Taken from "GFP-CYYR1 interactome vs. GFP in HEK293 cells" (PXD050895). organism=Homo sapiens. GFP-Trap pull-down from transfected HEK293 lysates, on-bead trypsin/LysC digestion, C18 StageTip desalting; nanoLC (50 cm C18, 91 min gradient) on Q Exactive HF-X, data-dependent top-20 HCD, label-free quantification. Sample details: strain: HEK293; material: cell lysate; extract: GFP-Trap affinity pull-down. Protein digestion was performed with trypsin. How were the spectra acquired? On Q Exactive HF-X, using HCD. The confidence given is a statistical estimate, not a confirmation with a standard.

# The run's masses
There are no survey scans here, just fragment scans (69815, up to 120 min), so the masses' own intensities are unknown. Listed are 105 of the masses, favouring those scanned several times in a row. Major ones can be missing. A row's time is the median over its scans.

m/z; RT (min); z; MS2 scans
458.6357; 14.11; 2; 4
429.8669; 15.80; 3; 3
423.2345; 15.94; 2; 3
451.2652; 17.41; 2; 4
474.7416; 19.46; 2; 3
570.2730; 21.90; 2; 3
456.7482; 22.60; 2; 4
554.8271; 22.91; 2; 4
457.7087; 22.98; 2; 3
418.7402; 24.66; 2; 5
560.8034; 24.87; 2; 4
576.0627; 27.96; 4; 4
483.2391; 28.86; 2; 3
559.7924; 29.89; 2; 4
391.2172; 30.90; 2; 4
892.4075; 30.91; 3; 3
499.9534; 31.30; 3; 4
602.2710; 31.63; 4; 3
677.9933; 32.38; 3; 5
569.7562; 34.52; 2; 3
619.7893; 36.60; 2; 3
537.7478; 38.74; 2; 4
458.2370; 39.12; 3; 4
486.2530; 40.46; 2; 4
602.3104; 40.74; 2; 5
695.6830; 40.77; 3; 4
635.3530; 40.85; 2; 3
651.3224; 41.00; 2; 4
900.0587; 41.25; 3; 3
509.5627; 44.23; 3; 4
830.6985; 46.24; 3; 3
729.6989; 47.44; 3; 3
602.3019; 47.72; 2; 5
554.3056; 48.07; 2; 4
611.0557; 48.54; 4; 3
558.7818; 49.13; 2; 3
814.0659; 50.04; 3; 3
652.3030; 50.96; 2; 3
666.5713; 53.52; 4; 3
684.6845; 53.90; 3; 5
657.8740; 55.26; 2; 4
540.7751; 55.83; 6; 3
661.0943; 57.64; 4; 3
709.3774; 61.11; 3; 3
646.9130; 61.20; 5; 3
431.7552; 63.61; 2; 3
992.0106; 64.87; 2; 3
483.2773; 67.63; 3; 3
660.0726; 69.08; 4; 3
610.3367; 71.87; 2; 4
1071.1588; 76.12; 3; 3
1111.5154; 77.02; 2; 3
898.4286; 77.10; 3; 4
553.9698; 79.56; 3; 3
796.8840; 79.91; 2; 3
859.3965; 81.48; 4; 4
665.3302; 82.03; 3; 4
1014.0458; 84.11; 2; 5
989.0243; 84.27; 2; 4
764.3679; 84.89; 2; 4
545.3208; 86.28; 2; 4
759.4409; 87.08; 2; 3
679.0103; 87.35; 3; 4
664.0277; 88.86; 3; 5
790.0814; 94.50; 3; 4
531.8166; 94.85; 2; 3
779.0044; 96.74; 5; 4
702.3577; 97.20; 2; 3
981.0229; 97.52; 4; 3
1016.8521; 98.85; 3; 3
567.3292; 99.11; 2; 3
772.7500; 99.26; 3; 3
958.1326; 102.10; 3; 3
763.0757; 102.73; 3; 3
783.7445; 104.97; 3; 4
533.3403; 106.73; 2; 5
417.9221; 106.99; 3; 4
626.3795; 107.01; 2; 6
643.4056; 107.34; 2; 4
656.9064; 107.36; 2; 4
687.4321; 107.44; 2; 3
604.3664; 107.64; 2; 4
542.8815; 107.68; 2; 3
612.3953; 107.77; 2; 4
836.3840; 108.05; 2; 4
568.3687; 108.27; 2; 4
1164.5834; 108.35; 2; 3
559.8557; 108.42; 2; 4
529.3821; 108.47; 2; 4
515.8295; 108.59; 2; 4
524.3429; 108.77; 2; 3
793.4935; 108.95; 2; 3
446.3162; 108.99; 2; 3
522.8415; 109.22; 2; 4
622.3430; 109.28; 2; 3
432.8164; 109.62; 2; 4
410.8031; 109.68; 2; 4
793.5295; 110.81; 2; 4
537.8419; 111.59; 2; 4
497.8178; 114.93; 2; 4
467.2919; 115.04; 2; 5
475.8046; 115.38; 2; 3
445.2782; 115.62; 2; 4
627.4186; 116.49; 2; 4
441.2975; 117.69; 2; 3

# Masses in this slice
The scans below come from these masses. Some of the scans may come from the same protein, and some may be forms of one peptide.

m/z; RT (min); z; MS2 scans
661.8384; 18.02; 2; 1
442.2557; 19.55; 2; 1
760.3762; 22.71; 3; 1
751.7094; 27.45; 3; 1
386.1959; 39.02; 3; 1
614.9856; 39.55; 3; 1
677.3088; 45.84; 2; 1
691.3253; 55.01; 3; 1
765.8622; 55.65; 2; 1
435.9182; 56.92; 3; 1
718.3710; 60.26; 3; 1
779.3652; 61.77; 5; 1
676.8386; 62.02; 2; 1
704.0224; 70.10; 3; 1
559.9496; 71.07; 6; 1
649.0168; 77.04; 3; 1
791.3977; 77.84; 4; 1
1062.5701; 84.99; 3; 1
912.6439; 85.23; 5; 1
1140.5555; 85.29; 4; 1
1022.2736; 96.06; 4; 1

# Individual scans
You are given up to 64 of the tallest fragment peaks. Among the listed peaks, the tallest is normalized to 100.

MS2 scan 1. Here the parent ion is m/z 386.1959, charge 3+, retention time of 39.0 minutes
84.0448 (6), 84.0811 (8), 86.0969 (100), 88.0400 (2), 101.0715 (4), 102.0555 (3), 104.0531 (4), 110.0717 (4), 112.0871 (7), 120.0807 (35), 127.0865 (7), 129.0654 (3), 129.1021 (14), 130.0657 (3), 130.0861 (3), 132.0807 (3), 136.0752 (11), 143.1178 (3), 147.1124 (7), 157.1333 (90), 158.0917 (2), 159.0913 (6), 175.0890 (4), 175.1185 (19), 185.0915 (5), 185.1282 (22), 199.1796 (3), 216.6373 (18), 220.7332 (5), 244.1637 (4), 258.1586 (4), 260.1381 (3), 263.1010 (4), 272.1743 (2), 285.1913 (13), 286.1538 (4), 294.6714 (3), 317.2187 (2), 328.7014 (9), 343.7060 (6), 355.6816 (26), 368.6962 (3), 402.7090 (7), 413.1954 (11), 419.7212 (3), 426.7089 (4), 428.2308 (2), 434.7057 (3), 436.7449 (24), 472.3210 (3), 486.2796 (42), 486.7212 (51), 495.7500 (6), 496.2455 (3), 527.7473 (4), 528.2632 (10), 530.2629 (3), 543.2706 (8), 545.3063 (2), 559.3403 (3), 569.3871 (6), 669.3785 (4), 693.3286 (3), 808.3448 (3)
Fragment ions:
175.12	y1
216.64	y3²⁺
355.68	y5²⁺
413.20	y6²⁺
543.27	y8²⁺
185.13	b2
158.09	y1-NH3
258.16	y2-H2O
530.26	y4-NH3
693.33	y5-NH3
157.13	a2
263.10	int(FD)
86.10	Imm-L/I
88.04	Imm-D
112.09	Imm-R-NH3
120.08	Imm-F
136.08	Imm-Y
Hits:
1) ALFDYDRTR 99%
Source protein: Disks large homolog 3 (DLG3, Q92796)

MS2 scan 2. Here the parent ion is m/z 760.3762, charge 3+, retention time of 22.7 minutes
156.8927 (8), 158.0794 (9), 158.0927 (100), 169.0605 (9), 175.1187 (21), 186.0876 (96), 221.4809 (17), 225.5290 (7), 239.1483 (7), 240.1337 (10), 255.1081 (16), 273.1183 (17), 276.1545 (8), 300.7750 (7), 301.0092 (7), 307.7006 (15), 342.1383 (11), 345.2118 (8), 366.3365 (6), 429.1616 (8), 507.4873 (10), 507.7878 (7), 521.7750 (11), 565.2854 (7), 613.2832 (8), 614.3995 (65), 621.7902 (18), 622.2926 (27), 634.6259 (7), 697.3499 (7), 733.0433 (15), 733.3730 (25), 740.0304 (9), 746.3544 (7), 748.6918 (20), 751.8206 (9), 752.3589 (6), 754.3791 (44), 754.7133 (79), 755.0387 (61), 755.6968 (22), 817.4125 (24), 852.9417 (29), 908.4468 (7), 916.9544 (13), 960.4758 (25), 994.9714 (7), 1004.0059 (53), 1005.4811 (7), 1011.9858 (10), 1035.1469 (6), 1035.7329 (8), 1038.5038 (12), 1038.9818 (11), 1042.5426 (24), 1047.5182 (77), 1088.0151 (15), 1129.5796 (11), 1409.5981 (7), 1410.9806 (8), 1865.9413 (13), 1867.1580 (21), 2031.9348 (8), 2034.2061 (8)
Fragment ions:
614.40	y5
307.70	y5²⁺
1042.54	y9
521.78	y9²⁺
1129.58	y10
565.29	y10²⁺
817.41	y15²⁺
852.94	y16²⁺
916.95	y17²⁺
960.48	y18²⁺
1004.01	y19²⁺
1047.52	y20²⁺
186.09	b2
273.12	b3
908.45	y17-NH3²⁺
1038.50	y20-H2O²⁺
1038.98	y20-NH3²⁺
169.06	b2-NH3
255.11	b3-H2O
342.14	b4-H2O
158.09	a2
754.38	parent-H2O³⁺
754.71	parent-NH3³⁺
429.16	int(PSED)
Hits:
1) NASSSQASTSTKSPSEDPLTRK 90%
Source protein: Melanoma-associated antigen B2 (MAGEB2, O15479)

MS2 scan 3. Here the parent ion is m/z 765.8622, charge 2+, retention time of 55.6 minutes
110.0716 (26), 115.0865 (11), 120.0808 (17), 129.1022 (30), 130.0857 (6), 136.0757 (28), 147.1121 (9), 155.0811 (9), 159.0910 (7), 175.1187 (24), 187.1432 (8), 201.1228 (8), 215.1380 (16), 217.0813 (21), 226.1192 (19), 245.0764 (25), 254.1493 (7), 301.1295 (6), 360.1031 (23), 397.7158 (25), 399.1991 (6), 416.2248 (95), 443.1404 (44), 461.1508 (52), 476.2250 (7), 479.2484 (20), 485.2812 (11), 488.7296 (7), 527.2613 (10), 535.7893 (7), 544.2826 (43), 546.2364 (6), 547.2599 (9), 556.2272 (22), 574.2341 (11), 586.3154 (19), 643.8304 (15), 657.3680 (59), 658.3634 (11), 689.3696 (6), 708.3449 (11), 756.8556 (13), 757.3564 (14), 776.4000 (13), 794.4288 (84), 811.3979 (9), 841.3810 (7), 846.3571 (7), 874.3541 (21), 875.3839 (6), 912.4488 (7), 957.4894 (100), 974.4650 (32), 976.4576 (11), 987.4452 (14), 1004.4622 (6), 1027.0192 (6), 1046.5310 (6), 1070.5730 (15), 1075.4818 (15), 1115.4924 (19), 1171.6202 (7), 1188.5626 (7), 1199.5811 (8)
Fragment ions:
147.11	y1
987.45	y8
1115.49	y9
544.28	b6
129.10	y1-H2O
130.09	y1-NH3
756.86	parent-H2O²⁺
757.36	parent-NH3²⁺
110.07	Imm-H
120.08	Imm-F
Hits:
1) GALSSQDSPHFQEK 55%
2) another sequence or form 45%
Source protein: Zinc finger protein 286A (ZNF286A, Q9HBT8), if the peptide is right

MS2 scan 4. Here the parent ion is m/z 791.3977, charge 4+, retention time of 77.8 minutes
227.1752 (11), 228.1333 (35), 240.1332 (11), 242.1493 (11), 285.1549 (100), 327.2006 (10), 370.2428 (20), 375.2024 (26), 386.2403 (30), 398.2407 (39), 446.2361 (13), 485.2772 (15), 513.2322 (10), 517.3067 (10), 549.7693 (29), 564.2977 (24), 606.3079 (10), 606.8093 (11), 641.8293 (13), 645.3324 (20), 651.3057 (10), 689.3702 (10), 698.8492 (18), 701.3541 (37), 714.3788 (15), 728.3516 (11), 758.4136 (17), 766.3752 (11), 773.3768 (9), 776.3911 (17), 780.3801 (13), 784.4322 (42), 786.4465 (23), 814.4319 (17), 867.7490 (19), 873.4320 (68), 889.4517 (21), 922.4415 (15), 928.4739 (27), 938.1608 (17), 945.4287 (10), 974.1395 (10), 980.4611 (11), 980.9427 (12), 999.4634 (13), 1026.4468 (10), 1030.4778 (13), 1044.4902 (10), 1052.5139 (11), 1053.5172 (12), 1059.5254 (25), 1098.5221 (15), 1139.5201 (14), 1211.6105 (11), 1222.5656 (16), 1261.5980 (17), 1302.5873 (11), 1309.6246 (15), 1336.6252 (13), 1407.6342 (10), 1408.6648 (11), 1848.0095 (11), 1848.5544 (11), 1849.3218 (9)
Fragment ions:
564.30	y6
701.35	y7
814.43	y8
928.47	y9
1059.53	y10
1222.57	y11
1336.63	y12
1407.63	y13
1309.62	y24²⁺
873.43	y24³⁺
922.44	y25³⁺
285.15	b3
398.24	b4
1052.51	b19²⁺
1211.61	b12-NH3
606.31	b12-NH3²⁺
698.85	b13-H2O²⁺
370.24	a4
327.20	int(VNL)
375.20	int(NLF)
606.81	b12-NH3²⁺+i
Hits:
1) AVNLFPAGTNSRWEVIANYMNIHSSSGVK 90%
Source protein: DnaJ homolog subfamily C member 2 (DNAJC2, Q99543)

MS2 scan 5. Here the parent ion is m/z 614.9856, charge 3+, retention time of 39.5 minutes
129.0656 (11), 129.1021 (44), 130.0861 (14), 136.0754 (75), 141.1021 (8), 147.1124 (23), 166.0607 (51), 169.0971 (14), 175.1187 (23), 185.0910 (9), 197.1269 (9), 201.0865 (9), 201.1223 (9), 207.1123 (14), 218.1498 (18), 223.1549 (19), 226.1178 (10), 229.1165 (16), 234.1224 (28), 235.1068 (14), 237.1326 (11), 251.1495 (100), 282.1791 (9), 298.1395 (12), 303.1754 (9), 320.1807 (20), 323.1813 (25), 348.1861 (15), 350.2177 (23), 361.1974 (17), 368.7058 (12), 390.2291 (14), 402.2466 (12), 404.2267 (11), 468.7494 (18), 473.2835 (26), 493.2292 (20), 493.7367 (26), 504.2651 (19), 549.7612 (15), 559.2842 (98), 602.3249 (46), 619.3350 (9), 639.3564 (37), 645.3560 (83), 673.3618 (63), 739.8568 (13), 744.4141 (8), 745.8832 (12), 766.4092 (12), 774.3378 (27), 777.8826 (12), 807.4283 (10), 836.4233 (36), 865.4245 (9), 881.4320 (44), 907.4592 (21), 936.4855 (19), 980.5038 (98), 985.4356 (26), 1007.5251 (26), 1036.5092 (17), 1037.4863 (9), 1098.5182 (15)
Fragment ions:
175.12	y1
303.18	y2
402.25	y3
473.28	y4
602.32	y5
673.36	y6
836.42	y7
907.46	y8
1036.51	y9
865.42	y16²⁺
639.36	b6
320.18	b6²⁺
368.71	b7²⁺
404.23	b8²⁺
936.49	b9
468.75	b9²⁺
1007.53	b10
504.27	b10²⁺
298.14	int(PAE)
136.08	Imm-Y
Hits:
1) LGSRPQPAEAYAEAVQR 99%
Source protein: E3 ubiquitin-protein ligase HECTD3 (HECTD3, Q5T447)

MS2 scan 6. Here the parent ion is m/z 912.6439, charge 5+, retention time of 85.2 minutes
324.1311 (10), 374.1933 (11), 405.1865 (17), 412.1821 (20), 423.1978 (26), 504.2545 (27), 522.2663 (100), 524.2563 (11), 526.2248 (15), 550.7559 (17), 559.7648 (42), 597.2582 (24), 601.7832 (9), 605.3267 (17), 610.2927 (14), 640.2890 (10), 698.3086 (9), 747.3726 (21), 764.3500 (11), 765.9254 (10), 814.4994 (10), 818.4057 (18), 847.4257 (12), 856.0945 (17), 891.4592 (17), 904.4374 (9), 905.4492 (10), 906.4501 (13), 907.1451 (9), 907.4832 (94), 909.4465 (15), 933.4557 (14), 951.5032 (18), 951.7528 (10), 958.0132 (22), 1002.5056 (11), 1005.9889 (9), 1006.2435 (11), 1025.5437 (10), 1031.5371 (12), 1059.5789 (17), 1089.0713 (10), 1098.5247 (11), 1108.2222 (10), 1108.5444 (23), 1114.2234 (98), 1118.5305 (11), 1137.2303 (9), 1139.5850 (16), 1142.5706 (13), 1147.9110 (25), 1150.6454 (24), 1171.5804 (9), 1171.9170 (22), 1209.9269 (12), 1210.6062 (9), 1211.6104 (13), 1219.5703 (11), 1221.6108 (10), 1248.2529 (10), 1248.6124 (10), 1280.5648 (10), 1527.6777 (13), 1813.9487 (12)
Fragment ions:
814.50	y7
765.93	y13²⁺
1813.95	y15
907.48	y15²⁺
605.33	y15³⁺
958.01	y16²⁺
1031.54	y17²⁺
1089.07	y18²⁺
1139.59	y19²⁺
1114.22	y28³⁺
1147.91	y29³⁺
1171.58	y30³⁺
324.13	b3
423.20	b4
522.27	b5
747.37	b7
374.19	b7²⁺
818.41	b8
933.46	b9
524.26	b10²⁺
1118.53	b11
559.76	b11²⁺
1219.57	b12
610.29	b12²⁺
405.19	b4-H2O
504.25	b5-H2O
550.76	b11-H2O²⁺
601.78	b12-NH3²⁺
909.45	b17-H2O²⁺
905.45	a9
412.18	int(PQAD)
526.22	int(PQADN)
1171.92	y30³⁺+i
Hits:
1) EHGVVPQADNATPSERFEGPYTDFTPWTTEEQKLLEQALK 90%
Source protein: DnaJ homolog subfamily C member 2 (DNAJC2, Q99543)

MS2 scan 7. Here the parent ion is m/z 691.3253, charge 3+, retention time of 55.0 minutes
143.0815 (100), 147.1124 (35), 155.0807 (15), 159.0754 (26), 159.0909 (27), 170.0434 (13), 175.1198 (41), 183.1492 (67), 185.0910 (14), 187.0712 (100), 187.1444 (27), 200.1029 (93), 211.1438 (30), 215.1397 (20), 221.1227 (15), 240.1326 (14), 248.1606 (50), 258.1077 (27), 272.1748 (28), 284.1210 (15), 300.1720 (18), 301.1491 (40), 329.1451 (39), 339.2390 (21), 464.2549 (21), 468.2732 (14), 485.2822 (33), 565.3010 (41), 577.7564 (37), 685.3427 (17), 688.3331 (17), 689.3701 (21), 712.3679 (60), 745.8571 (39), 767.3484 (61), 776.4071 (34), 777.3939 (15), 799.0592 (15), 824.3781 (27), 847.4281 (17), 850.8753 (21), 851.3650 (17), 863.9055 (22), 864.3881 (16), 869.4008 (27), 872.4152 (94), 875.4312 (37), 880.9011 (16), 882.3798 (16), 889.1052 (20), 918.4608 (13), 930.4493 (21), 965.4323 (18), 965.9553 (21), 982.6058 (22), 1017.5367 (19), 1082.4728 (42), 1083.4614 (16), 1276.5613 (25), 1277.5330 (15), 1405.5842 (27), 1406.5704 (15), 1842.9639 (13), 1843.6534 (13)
Fragment ions:
147.11	y1
248.16	y2
464.25	y4
565.30	y5
712.37	y6
875.43	y7
1276.56	y11
1405.58	y12
767.35	y13²⁺
872.42	y15²⁺
143.08	b2
200.10	b3
329.15	b4
863.91	y15-NH3²⁺
301.15	a4
258.11	int(AGE)
339.24	int(PIK)
Hits:
1) AAGEPIKEGDNDYFTCITK 99%
Source protein: DnaJ homolog subfamily C member 2 (DNAJC2, Q99543)

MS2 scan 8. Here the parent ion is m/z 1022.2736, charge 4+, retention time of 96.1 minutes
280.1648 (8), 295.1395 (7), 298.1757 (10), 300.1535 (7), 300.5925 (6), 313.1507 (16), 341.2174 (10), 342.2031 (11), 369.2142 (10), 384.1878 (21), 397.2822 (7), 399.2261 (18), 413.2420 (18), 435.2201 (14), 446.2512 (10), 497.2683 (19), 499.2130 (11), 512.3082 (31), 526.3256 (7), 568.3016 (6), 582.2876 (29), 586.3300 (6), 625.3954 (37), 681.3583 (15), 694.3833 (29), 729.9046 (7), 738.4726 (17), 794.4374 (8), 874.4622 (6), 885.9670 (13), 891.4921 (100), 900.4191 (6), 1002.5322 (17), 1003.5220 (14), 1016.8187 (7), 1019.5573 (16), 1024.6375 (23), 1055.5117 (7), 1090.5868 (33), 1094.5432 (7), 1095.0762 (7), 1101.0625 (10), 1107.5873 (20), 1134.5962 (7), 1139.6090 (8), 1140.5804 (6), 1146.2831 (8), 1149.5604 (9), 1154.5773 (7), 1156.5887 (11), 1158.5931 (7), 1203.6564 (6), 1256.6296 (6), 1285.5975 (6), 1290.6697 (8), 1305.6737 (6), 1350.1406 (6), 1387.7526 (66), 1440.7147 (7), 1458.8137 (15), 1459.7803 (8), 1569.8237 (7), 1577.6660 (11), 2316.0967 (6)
Fragment ions:
435.22	y4
582.29	y5
681.36	y6
794.44	y7
891.49	y8
446.25	y8²⁺
1019.56	y9
1090.59	y10
1203.66	y11
1387.75	y13
694.38	y13²⁺
1458.81	y14
729.90	y14²⁺
885.97	y17²⁺
342.20	b3
413.24	b4
512.31	b5
625.40	b6
738.47	b7
1024.64	b10
874.46	y8-NH3
1002.53	y9-NH3
1569.82	y15-NH3
1149.56	b22-NH3²⁺
280.16	int(PSL-H2O)
295.14	int(PSQ-H2O)
298.18	int(PSL)
300.15	int(DLA)
313.15	int(PSQ)
369.21	int(APSL)
384.19	int(PSQA)
397.28	int(LAVL)
399.23	int(DLAV)
497.27	int(PSLAQ)
Hits:
1) IDLAVLLGKTPSTMENDSSNLDPSQAPSLAQPLVFSNSK at M+1 60%
2) IDLAVLLGKTPSTMENDSSN[Deamidated]LDPSQAPSLAQPLVFSNSK 15%
3) IDLAVLLGKTPSTMEN[Deamidated]DSSNLDPSQAPSLAQPLVFSNSK 10%
4) another sequence or form 15%
Source protein: Ubiquitin-associated protein 2-like (UBAP2L, Q14157)

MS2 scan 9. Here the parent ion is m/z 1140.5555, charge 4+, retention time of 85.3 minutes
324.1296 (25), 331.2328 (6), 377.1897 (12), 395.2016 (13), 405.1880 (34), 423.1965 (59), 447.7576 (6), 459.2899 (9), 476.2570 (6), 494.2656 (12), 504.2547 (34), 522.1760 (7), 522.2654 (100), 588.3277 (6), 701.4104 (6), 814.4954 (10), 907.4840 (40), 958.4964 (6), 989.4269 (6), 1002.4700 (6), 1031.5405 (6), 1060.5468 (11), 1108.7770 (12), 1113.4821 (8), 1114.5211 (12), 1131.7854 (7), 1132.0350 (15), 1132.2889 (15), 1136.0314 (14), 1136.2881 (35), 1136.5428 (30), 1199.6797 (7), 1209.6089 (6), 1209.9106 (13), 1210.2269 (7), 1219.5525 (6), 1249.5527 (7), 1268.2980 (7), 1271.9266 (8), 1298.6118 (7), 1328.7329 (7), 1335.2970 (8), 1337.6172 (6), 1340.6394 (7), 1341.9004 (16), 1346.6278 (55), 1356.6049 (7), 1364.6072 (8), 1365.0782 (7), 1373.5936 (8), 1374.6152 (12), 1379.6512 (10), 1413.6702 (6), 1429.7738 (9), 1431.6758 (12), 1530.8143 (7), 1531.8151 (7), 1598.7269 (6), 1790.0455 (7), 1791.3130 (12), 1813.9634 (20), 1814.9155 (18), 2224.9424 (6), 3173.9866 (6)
The same neutral mass as scan 6, at another charge and at about the same time. Recurring here: scan 6's b3, b4, b5, b12, y7, y15, y15²⁺ and y17²⁺.
Fragment ions:
331.23	y3
459.29	y4
588.33	y5
701.41	y6
814.50	y7
1199.68	y10
1328.73	y11
1429.77	y12
1530.81	y13
1813.96	y15
907.48	y15²⁺
1031.54	y17²⁺
1209.61	y31³⁺
1346.63	y35³⁺
1379.65	y36³⁺
1431.68	y38³⁺
324.13	b3
423.20	b4
522.27	b5
1219.55	b12
1249.55	b23²⁺
1373.59	b25²⁺
405.19	b4-H2O
504.25	b5-H2O
1298.61	b13-H2O
1002.47	b19-H2O²⁺
1364.61	b25-H2O²⁺
1365.08	b25-NH3²⁺
395.20	a4
494.27	a5
1136.03	parent-H2O⁴⁺
1136.29	parent-NH3⁴⁺
1136.54	parent-NH3⁴⁺+i
1531.82	y13+i
Hits:
1) EHGVVPQADNATPSERFEGPYTDFTPWTTEEQKLLEQALK 90%
Source protein: DnaJ homolog subfamily C member 2 (DNAJC2, Q99543)

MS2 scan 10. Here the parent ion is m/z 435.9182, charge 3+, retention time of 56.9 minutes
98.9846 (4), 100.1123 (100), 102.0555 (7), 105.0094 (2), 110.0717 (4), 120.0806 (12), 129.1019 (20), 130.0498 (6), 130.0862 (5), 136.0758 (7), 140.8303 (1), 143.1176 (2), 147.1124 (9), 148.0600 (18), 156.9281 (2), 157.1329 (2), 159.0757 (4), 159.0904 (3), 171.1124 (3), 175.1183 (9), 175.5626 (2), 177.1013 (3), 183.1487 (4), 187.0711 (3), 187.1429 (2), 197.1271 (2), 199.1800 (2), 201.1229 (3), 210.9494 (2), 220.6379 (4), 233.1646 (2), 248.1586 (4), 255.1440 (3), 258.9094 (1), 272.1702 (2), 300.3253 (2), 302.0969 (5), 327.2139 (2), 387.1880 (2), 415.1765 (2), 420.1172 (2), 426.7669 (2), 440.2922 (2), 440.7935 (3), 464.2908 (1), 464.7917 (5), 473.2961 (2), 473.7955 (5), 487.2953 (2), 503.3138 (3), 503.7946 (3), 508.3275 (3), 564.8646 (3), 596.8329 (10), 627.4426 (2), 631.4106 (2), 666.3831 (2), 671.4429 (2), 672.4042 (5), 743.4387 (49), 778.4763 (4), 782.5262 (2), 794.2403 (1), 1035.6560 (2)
Fragment ions:
147.11	y1
248.16	y2
503.31	y5
631.41	y6
778.48	y7
503.79	y9²⁺
596.83	y11²⁺
171.11	b2
415.18	b4
129.10	y1-H2O
130.09	y1-NH3
143.12	a2
102.06	Imm-E
120.08	Imm-F
Hits:
1) LGEDIFKGVVTK 99%
Source protein: Coiled-coil domain-containing protein 138 (CCDC138, Q96M89)

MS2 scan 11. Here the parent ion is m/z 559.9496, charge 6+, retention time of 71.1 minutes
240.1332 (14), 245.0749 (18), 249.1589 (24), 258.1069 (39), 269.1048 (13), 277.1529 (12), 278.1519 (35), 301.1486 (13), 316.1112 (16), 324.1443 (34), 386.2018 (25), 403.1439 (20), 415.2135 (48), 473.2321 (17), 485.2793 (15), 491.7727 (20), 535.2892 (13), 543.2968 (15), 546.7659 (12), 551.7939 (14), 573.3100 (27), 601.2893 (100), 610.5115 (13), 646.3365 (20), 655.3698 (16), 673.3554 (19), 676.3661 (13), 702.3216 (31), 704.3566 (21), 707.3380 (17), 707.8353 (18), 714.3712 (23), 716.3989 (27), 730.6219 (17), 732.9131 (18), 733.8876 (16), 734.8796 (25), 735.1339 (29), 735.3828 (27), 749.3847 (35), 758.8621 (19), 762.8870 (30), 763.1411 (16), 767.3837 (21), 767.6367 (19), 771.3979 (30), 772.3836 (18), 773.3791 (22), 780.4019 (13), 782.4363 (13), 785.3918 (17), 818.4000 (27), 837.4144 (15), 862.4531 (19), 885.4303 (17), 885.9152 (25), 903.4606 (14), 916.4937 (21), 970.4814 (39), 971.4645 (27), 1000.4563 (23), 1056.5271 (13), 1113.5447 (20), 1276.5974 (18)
Fragment ions:
278.15	y2
415.21	y3
601.29	y4
301.15	y4²⁺
714.37	y5
771.40	y6
386.20	y6²⁺
1000.46	y8
1113.54	y9
1276.60	y10
707.34	y11²⁺
885.43	y14²⁺
970.48	y16²⁺
903.46	y23³⁺
316.11	int(AED)
403.14	int(SAED)
707.84	y11²⁺+i
Hits:
1) MSAEDIEKVNKGIGIENIHYLNDGLWHMK 90%
Source protein: Malignant T-cell-amplified sequence 1 (MCTS1, Q9ULC4) (or a close relative)

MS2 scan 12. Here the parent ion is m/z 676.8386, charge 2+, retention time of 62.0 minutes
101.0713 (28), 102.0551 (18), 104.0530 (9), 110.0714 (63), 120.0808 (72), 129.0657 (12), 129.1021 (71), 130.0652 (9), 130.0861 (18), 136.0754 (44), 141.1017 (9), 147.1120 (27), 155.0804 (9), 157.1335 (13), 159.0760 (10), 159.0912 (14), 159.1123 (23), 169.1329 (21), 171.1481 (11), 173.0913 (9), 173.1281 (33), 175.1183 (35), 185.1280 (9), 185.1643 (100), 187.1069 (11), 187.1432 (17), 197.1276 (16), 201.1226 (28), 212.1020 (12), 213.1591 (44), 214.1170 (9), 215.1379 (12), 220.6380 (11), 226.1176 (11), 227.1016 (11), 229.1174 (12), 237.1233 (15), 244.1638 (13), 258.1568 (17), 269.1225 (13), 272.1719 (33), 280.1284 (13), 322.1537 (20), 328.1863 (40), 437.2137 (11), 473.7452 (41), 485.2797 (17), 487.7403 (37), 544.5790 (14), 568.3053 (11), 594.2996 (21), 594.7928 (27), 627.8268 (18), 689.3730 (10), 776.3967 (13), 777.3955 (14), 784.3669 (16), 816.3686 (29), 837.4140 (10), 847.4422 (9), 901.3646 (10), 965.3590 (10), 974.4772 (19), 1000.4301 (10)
Fragment ions:
280.13	y2
837.41	b7
974.48	b8
487.74	b8²⁺
594.30	b10²⁺
197.13	a2
101.07	Imm-Q
110.07	Imm-H
120.08	Imm-F
Hits:
1) [Gln->pyro-Glu]-QINDIRNHVNF 90%
Source protein: Nuclear pore complex protein Nup88 (NUP88, Q99567)

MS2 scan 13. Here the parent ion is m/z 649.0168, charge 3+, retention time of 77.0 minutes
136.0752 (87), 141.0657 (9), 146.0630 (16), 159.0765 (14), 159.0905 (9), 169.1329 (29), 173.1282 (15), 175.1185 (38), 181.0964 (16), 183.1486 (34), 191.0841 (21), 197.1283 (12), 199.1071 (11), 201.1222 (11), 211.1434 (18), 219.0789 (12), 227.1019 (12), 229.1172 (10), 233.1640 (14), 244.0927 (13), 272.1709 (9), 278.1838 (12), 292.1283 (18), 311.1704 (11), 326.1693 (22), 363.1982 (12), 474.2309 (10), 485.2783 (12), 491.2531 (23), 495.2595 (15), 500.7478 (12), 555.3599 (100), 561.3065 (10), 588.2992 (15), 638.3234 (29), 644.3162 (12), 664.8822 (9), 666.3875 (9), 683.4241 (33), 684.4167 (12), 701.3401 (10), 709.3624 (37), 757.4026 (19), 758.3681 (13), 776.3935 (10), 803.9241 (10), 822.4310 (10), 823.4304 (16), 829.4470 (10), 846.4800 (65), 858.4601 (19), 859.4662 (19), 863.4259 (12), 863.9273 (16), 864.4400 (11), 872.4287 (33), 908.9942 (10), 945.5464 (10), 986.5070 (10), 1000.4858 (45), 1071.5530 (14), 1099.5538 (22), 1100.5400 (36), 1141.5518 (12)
Fragment ions:
175.12	y1
555.36	y5
278.18	y5²⁺
683.42	y6
846.48	y7
945.55	y8
908.99	y15²⁺
644.32	b6
757.40	b7
872.43	b8
1000.49	b9
500.75	b9²⁺
1099.55	b10
666.39	y6-NH3
829.45	y7-NH3
1071.55	a10
183.15	int(PL-CO)
201.12	int(LD-CO)
211.14	int(PL)
229.12	int(LD)
244.09	int(DQ)
292.13	int(YQ)
136.08	Imm-Y
Hits:
1) GALRDMLDQVYQPLAVR 99%
Source protein: Transport and Golgi organization protein 6 homolog (TANGO6, Q9C0B7)
Looks chimeric with: MSPLDMKDGFLAFQTSR [z=3] - b2 219.08, y3 363.20, y4 491.25, y5 638.32, y6 709.36

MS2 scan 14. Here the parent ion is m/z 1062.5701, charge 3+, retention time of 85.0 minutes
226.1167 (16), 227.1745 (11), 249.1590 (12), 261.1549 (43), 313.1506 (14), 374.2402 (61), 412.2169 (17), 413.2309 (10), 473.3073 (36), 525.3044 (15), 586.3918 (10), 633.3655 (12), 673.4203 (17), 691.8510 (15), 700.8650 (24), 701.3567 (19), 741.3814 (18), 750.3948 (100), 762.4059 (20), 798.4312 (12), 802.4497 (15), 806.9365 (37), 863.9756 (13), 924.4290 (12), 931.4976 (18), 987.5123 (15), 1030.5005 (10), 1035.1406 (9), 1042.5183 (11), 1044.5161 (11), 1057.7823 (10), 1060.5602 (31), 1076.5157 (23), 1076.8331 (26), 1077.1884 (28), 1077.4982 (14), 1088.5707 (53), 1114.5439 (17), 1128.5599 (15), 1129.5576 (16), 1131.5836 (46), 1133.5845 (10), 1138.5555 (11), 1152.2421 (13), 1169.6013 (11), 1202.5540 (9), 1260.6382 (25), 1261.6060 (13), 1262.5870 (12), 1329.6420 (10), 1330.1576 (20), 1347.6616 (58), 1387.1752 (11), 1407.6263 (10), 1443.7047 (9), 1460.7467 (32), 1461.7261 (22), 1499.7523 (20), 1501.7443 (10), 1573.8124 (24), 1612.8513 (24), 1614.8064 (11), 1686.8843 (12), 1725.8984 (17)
Fragment ions:
261.15	y2
374.24	y3
473.31	y4
586.39	y5
673.42	y6
931.50	y8
1060.56	y9
1131.58	y10
1260.64	y11
1347.66	y12
1460.75	y13
1573.81	y14
1686.88	y15
633.37	b5
762.41	b6
987.51	b8
1088.57	b9
700.87	b12²⁺
750.39	b13²⁺
1612.85	b14
806.94	b14²⁺
1114.54	y10-NH3
1329.64	y12-H2O
1443.70	y13-NH3
691.85	b12-H2O²⁺
741.38	b13-H2O²⁺
798.43	b14-NH3²⁺
249.16	a2
226.12	int(PQ)
227.17	int(II)
313.15	int(PTN)
412.22	int(PTNV)
525.30	int(PTNVI)
Hits:
1) IYSLREPQTPTNVIILSEAEEESLVLNK 99%
Source protein: Nuclear pore complex protein Nup88 (NUP88, Q99567)

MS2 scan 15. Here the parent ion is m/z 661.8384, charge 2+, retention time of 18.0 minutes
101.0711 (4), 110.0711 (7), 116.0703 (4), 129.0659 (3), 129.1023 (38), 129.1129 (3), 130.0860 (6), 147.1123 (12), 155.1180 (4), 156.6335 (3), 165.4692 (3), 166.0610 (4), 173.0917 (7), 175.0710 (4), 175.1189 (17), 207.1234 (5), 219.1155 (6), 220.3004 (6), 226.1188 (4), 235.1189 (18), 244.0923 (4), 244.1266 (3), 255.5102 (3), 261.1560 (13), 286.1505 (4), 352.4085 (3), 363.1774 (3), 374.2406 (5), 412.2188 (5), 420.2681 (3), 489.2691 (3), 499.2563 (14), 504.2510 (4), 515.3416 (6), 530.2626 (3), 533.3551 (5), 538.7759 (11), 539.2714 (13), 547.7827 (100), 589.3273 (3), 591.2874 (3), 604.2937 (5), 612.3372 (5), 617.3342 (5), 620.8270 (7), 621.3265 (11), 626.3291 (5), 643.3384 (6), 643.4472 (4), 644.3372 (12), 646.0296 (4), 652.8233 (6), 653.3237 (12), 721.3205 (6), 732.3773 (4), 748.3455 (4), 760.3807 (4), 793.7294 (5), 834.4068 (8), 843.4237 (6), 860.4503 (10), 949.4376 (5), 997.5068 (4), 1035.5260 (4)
Fragment ions:
147.11	y1
261.16	y2
374.24	y3
489.27	y4
604.29	y5
860.45	y7
997.51	y8
499.26	y8²⁺
547.78	y9²⁺
591.29	b5
834.41	b7
949.44	b8
129.10	y1-H2O
130.09	y1-NH3
244.13	y2-NH3
843.42	y7-NH3
538.78	y9-H2O²⁺
539.27	y9-NH3²⁺
653.32	parent-NH3²⁺
207.12	int(PH-CO)
235.12	int(PH)
363.18	int(PHQ)
101.07	Imm-Q
110.07	Imm-H
Hits:
1) LDPHQKDDINK 99%
Source protein: DnaJ homolog subfamily C member 2 (DNAJC2, Q99543)

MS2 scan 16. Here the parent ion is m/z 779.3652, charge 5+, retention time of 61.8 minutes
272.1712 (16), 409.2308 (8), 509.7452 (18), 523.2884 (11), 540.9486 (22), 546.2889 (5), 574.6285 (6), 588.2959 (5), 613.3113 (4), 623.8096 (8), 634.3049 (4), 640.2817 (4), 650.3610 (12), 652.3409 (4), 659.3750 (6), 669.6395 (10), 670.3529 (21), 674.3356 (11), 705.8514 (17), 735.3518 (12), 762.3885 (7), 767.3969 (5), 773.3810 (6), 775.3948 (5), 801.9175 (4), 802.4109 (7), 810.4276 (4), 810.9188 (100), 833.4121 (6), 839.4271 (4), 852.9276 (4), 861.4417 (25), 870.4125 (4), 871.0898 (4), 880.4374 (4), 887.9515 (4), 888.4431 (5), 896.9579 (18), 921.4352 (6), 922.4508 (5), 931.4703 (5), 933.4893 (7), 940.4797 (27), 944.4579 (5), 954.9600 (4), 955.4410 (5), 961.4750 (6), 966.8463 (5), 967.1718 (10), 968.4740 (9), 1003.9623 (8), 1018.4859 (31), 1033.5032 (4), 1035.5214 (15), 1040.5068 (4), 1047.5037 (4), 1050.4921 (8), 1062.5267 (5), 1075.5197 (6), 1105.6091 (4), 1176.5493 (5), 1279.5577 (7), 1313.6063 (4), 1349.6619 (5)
Fragment ions:
634.30	y5
735.35	y6
921.44	y7
1018.49	y8
509.75	y8²⁺
650.36	b6
588.30	b11²⁺
623.81	b12²⁺
674.34	b13²⁺
1075.52	b20²⁺
1313.61	b24²⁺
Hits:
1) KEHGVVPQADNATPSERFEGPYTDFTPWTTEEQK at M+1 35%
2) another sequence or form 65%
Source protein: DnaJ homolog subfamily C member 2 (DNAJC2, Q99543), if the peptide is right

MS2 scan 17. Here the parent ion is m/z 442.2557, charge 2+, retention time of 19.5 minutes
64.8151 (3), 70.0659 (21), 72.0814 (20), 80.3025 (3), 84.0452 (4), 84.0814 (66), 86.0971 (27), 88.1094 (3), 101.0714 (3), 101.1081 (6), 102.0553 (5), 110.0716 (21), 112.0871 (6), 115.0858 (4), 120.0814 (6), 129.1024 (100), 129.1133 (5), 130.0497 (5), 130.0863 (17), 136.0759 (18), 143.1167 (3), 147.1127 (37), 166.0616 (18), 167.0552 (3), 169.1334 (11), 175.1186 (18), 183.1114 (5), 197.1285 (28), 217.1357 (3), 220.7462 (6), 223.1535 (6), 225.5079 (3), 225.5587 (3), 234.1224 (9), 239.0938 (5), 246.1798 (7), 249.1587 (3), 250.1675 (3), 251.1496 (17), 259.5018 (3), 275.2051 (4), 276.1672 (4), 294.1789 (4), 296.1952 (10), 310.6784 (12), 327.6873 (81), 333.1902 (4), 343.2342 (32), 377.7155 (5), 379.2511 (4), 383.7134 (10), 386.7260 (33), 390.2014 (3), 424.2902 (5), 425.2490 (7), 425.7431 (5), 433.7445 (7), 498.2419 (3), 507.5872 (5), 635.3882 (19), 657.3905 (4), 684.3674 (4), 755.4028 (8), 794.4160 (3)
Fragment ions:
147.11	y1
294.18	y2
684.37	y5
755.40	y6
129.10	y1-H2O
130.09	y1-NH3
183.11	b2-NH3
101.11	a1
433.74	parent-NH3²⁺
84.08	Imm-K-NH3
120.08	Imm-F
Hits:
1) KAFDKFK 90%
Source protein: DnaJ homolog subfamily C member 2 (DNAJC2, Q99543)

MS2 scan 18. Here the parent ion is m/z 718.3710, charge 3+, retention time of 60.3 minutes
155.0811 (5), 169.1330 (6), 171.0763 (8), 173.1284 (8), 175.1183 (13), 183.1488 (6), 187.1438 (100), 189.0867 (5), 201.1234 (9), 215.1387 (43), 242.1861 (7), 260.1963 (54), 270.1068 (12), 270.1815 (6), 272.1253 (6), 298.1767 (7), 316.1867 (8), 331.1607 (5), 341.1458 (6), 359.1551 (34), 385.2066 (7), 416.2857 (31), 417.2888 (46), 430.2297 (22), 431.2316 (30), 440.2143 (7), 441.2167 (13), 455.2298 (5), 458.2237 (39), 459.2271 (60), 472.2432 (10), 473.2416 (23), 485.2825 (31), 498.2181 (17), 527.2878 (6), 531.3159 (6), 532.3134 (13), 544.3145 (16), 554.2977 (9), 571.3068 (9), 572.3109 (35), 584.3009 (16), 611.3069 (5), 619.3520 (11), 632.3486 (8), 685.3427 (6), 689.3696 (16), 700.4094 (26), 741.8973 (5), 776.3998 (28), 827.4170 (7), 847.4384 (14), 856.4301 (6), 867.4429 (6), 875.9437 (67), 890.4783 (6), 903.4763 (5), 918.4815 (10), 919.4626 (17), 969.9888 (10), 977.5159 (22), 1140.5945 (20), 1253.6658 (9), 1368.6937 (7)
Fragment ions:
260.20	y2
890.48	y9
977.52	y10
1140.59	y11
1253.67	y12
1368.69	y13
827.42	y16²⁺
875.94	y17²⁺
919.46	y18²⁺
969.99	y19²⁺
215.14	b2
316.19	b3
242.19	y2-H2O
867.44	y17-NH3²⁺
298.18	b3-H2O
385.21	b4-H2O
187.14	a2
270.11	int(PGD)
331.16	int(VGSS)
498.22	int(PGDLD)
Hits:
1) TLTSPGDLDIYSGDKVGSSLK 99%
Source protein: Coiled-coil domain-containing protein 138 (CCDC138, Q96M89)

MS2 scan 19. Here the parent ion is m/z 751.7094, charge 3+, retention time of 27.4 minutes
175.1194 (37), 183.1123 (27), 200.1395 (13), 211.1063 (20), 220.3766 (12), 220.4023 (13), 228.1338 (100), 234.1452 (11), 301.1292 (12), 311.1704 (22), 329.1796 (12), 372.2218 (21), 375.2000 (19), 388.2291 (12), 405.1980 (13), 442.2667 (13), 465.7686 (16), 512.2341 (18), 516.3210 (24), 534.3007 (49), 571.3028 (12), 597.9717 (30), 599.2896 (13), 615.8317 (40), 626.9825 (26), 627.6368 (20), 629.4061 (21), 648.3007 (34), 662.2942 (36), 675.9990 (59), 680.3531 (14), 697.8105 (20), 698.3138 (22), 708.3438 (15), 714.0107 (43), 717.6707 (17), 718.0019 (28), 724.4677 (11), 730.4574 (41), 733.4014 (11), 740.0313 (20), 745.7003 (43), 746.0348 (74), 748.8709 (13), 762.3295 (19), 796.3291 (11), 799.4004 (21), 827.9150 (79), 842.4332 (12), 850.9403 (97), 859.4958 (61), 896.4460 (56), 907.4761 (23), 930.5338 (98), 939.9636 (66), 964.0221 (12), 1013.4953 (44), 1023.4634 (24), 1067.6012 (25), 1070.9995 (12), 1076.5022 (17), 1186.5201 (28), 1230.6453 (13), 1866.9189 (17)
Fragment ions:
175.12	y1
388.23	y3
516.32	y4
629.41	y5
730.46	y6
859.50	y7
930.53	y8
465.77	y8²⁺
1067.60	y9
534.30	y9²⁺
1230.65	y10
615.83	y10²⁺
680.35	y11²⁺
748.87	y12²⁺
799.40	y13²⁺
827.92	y14²⁺
896.45	y15²⁺
939.96	y16²⁺
1013.50	y17²⁺
676.00	y17³⁺
714.01	y18³⁺
228.13	b2
375.20	b3
599.29	b5
1023.46	b9
512.23	b9²⁺
1186.52	b10
662.29	b11²⁺
697.81	b12²⁺
762.33	b13²⁺
211.11	b2-NH3
200.14	a2
745.70	parent-H2O³⁺
746.03	parent-NH3³⁺
301.13	int(YH)
698.31	b12²⁺+i
Hits:
1) LNFSHGTHEYHAETIKNVR 99%
Source protein: Pyruvate kinase PKM (PKM, P14618)

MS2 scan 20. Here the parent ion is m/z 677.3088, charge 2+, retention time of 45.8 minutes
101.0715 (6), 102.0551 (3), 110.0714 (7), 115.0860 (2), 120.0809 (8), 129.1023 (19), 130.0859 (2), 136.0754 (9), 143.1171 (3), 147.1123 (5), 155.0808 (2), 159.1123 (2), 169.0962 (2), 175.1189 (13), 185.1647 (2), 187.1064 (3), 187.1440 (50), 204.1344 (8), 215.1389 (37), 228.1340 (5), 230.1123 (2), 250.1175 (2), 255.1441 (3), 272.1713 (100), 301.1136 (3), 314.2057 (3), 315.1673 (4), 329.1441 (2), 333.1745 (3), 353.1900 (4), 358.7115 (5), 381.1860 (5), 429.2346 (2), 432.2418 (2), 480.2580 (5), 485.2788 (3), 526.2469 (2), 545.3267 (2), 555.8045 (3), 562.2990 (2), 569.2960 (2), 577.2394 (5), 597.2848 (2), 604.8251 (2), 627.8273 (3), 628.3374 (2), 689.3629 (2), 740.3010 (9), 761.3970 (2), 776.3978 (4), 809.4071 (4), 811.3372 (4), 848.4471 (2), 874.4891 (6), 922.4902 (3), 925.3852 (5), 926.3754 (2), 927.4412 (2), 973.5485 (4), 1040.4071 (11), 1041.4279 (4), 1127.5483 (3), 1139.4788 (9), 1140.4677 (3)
Fragment ions:
175.12	y1
272.17	y2
577.24	y5
740.30	y6
811.34	y7
925.39	y8
1040.41	y9
1139.48	y10
215.14	b2
314.21	b3
429.23	b4
255.14	y2-NH3
526.25	b5-NH3
597.28	b6-NH3
187.14	a2
301.11	int(DNA)
329.14	int(VDN)
136.08	Imm-Y
Hits:
1) TLVDNAYSCDPR 99%
Source protein: DnaJ homolog subfamily C member 2 (DNAJC2, Q99543)

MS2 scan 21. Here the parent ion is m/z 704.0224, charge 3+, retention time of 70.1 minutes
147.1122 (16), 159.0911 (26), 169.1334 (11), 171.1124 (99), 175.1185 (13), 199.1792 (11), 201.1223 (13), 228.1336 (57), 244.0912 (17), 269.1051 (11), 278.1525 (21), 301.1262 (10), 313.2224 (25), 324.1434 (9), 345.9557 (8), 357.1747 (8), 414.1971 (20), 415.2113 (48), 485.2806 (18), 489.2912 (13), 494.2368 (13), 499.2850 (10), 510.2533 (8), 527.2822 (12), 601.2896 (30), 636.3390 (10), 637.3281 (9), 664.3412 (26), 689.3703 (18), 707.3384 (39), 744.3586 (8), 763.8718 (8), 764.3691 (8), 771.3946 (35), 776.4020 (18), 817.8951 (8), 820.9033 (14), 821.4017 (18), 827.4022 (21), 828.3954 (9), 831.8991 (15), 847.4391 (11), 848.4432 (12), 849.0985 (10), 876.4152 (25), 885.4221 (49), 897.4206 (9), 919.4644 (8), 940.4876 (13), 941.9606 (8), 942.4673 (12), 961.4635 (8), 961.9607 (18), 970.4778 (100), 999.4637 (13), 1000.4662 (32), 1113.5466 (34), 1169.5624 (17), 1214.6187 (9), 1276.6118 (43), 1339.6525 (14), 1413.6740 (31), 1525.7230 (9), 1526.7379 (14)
Against scan 11, this peptide measures about 1244.61 Da lighter. Shared peaks include that scan's y4, y6, y8, y9, y10, y11²⁺, y14²⁺ and y16²⁺.
Fragment ions:
147.11	y1
278.15	y2
415.21	y3
601.29	y4
771.39	y6
1000.47	y8
1113.55	y9
1276.61	y10
1413.67	y11
707.34	y11²⁺
820.90	y13²⁺
885.42	y14²⁺
941.96	y15²⁺
970.48	y16²⁺
171.11	b2
228.13	b3
1339.65	b12
876.42	y14-H2O²⁺
961.46	y16-H2O²⁺
961.96	y16-NH3²⁺
244.09	int(EN)
269.11	int(HM)
301.13	int(HY)
324.14	int(WH)
357.17	int(IEN)
414.20	int(GIEN)
494.24	int(ENIH)
159.09	Imm-W
821.40	y13²⁺+i
942.47	y15²⁺+i
Hits:
1) GIGIENIHYLNDGLWHMK 99%
Source protein: Malignant T-cell-amplified sequence 1 (MCTS1, Q9ULC4) (or a close relative)

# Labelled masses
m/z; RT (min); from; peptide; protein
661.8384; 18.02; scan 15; LDPHQKDDINK; DNAJC2
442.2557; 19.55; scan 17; KAFDKFK; DNAJC2
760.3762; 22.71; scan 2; NASSSQASTSTKSPSEDPLTRK; MAGEB2
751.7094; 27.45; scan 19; LNFSHGTHEYHAETIKNVR; PKM
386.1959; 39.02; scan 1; ALFDYDRTR; DLG3
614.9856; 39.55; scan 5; LGSRPQPAEAYAEAVQR; HECTD3
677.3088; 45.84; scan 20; TLVDNAYSCDPR; DNAJC2
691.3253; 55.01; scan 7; AAGEPIKEGDNDYFTCITK; DNAJC2
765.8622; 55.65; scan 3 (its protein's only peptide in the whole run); GALSSQDSPHFQEK (uncertain); ZNF286A, if the peptide is right (rests on one peptide)
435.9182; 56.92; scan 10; LGEDIFKGVVTK; CCDC138
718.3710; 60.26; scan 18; TLTSPGDLDIYSGDKVGSSLK; CCDC138
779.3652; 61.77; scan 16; KEHGVVPQADNATPSERFEGPYTDFTPWTTEEQK at M+1 (only a guess); DNAJC2, if the peptide is right
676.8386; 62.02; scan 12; [Gln->pyro-Glu]-QINDIRNHVNF; NUP88
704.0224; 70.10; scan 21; GIGIENIHYLNDGLWHMK; MCTS1 (or a close relative)
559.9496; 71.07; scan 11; MSAEDIEKVNKGIGIENIHYLNDGLWHMK; MCTS1 (or a close relative)
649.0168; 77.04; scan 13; GALRDMLDQVYQPLAVR; TANGO6
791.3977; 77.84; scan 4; AVNLFPAGTNSRWEVIANYMNIHSSSGVK; DNAJC2
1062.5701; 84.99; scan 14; IYSLREPQTPTNVIILSEAEEESLVLNK; NUP88
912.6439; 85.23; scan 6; EHGVVPQADNATPSERFEGPYTDFTPWTTEEQKLLEQALK; DNAJC2
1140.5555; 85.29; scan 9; EHGVVPQADNATPSERFEGPYTDFTPWTTEEQKLLEQALK; DNAJC2
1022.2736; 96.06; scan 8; IDLAVLLGKTPSTMENDSSNLDPSQAPSLAQPLVFSNSK at M+1 (modification uncertain); UBAP2L

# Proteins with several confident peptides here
- Scans 4, 6, 7, 9, 15, 17 and 20: 6 peptides of DnaJ homolog subfamily C member 2 (DNAJC2, Q99543). These scans cover residues 125-143, 268-279, 465-493, 509-526 and 528-567 of its 621 residues. Scan 16 may belong here too.
- Scans 10 and 18: 2 peptides of Coiled-coil domain-containing protein 138 (CCDC138, Q96M89). These scans cover residues 46-66 and 452-463 of its 665 residues.
- Scans 11 and 21: 2 peptides of Malignant T-cell-amplified sequence 1 (MCTS1, Q9ULC4). These scans cover residues 150-178 of its 181 residues. Each could also come from a close relative.
- Scans 12 and 14: 2 peptides of Nuclear pore complex protein Nup88 (NUP88, Q99567). These scans cover residues 199-226 and 731-741 of its 741 residues.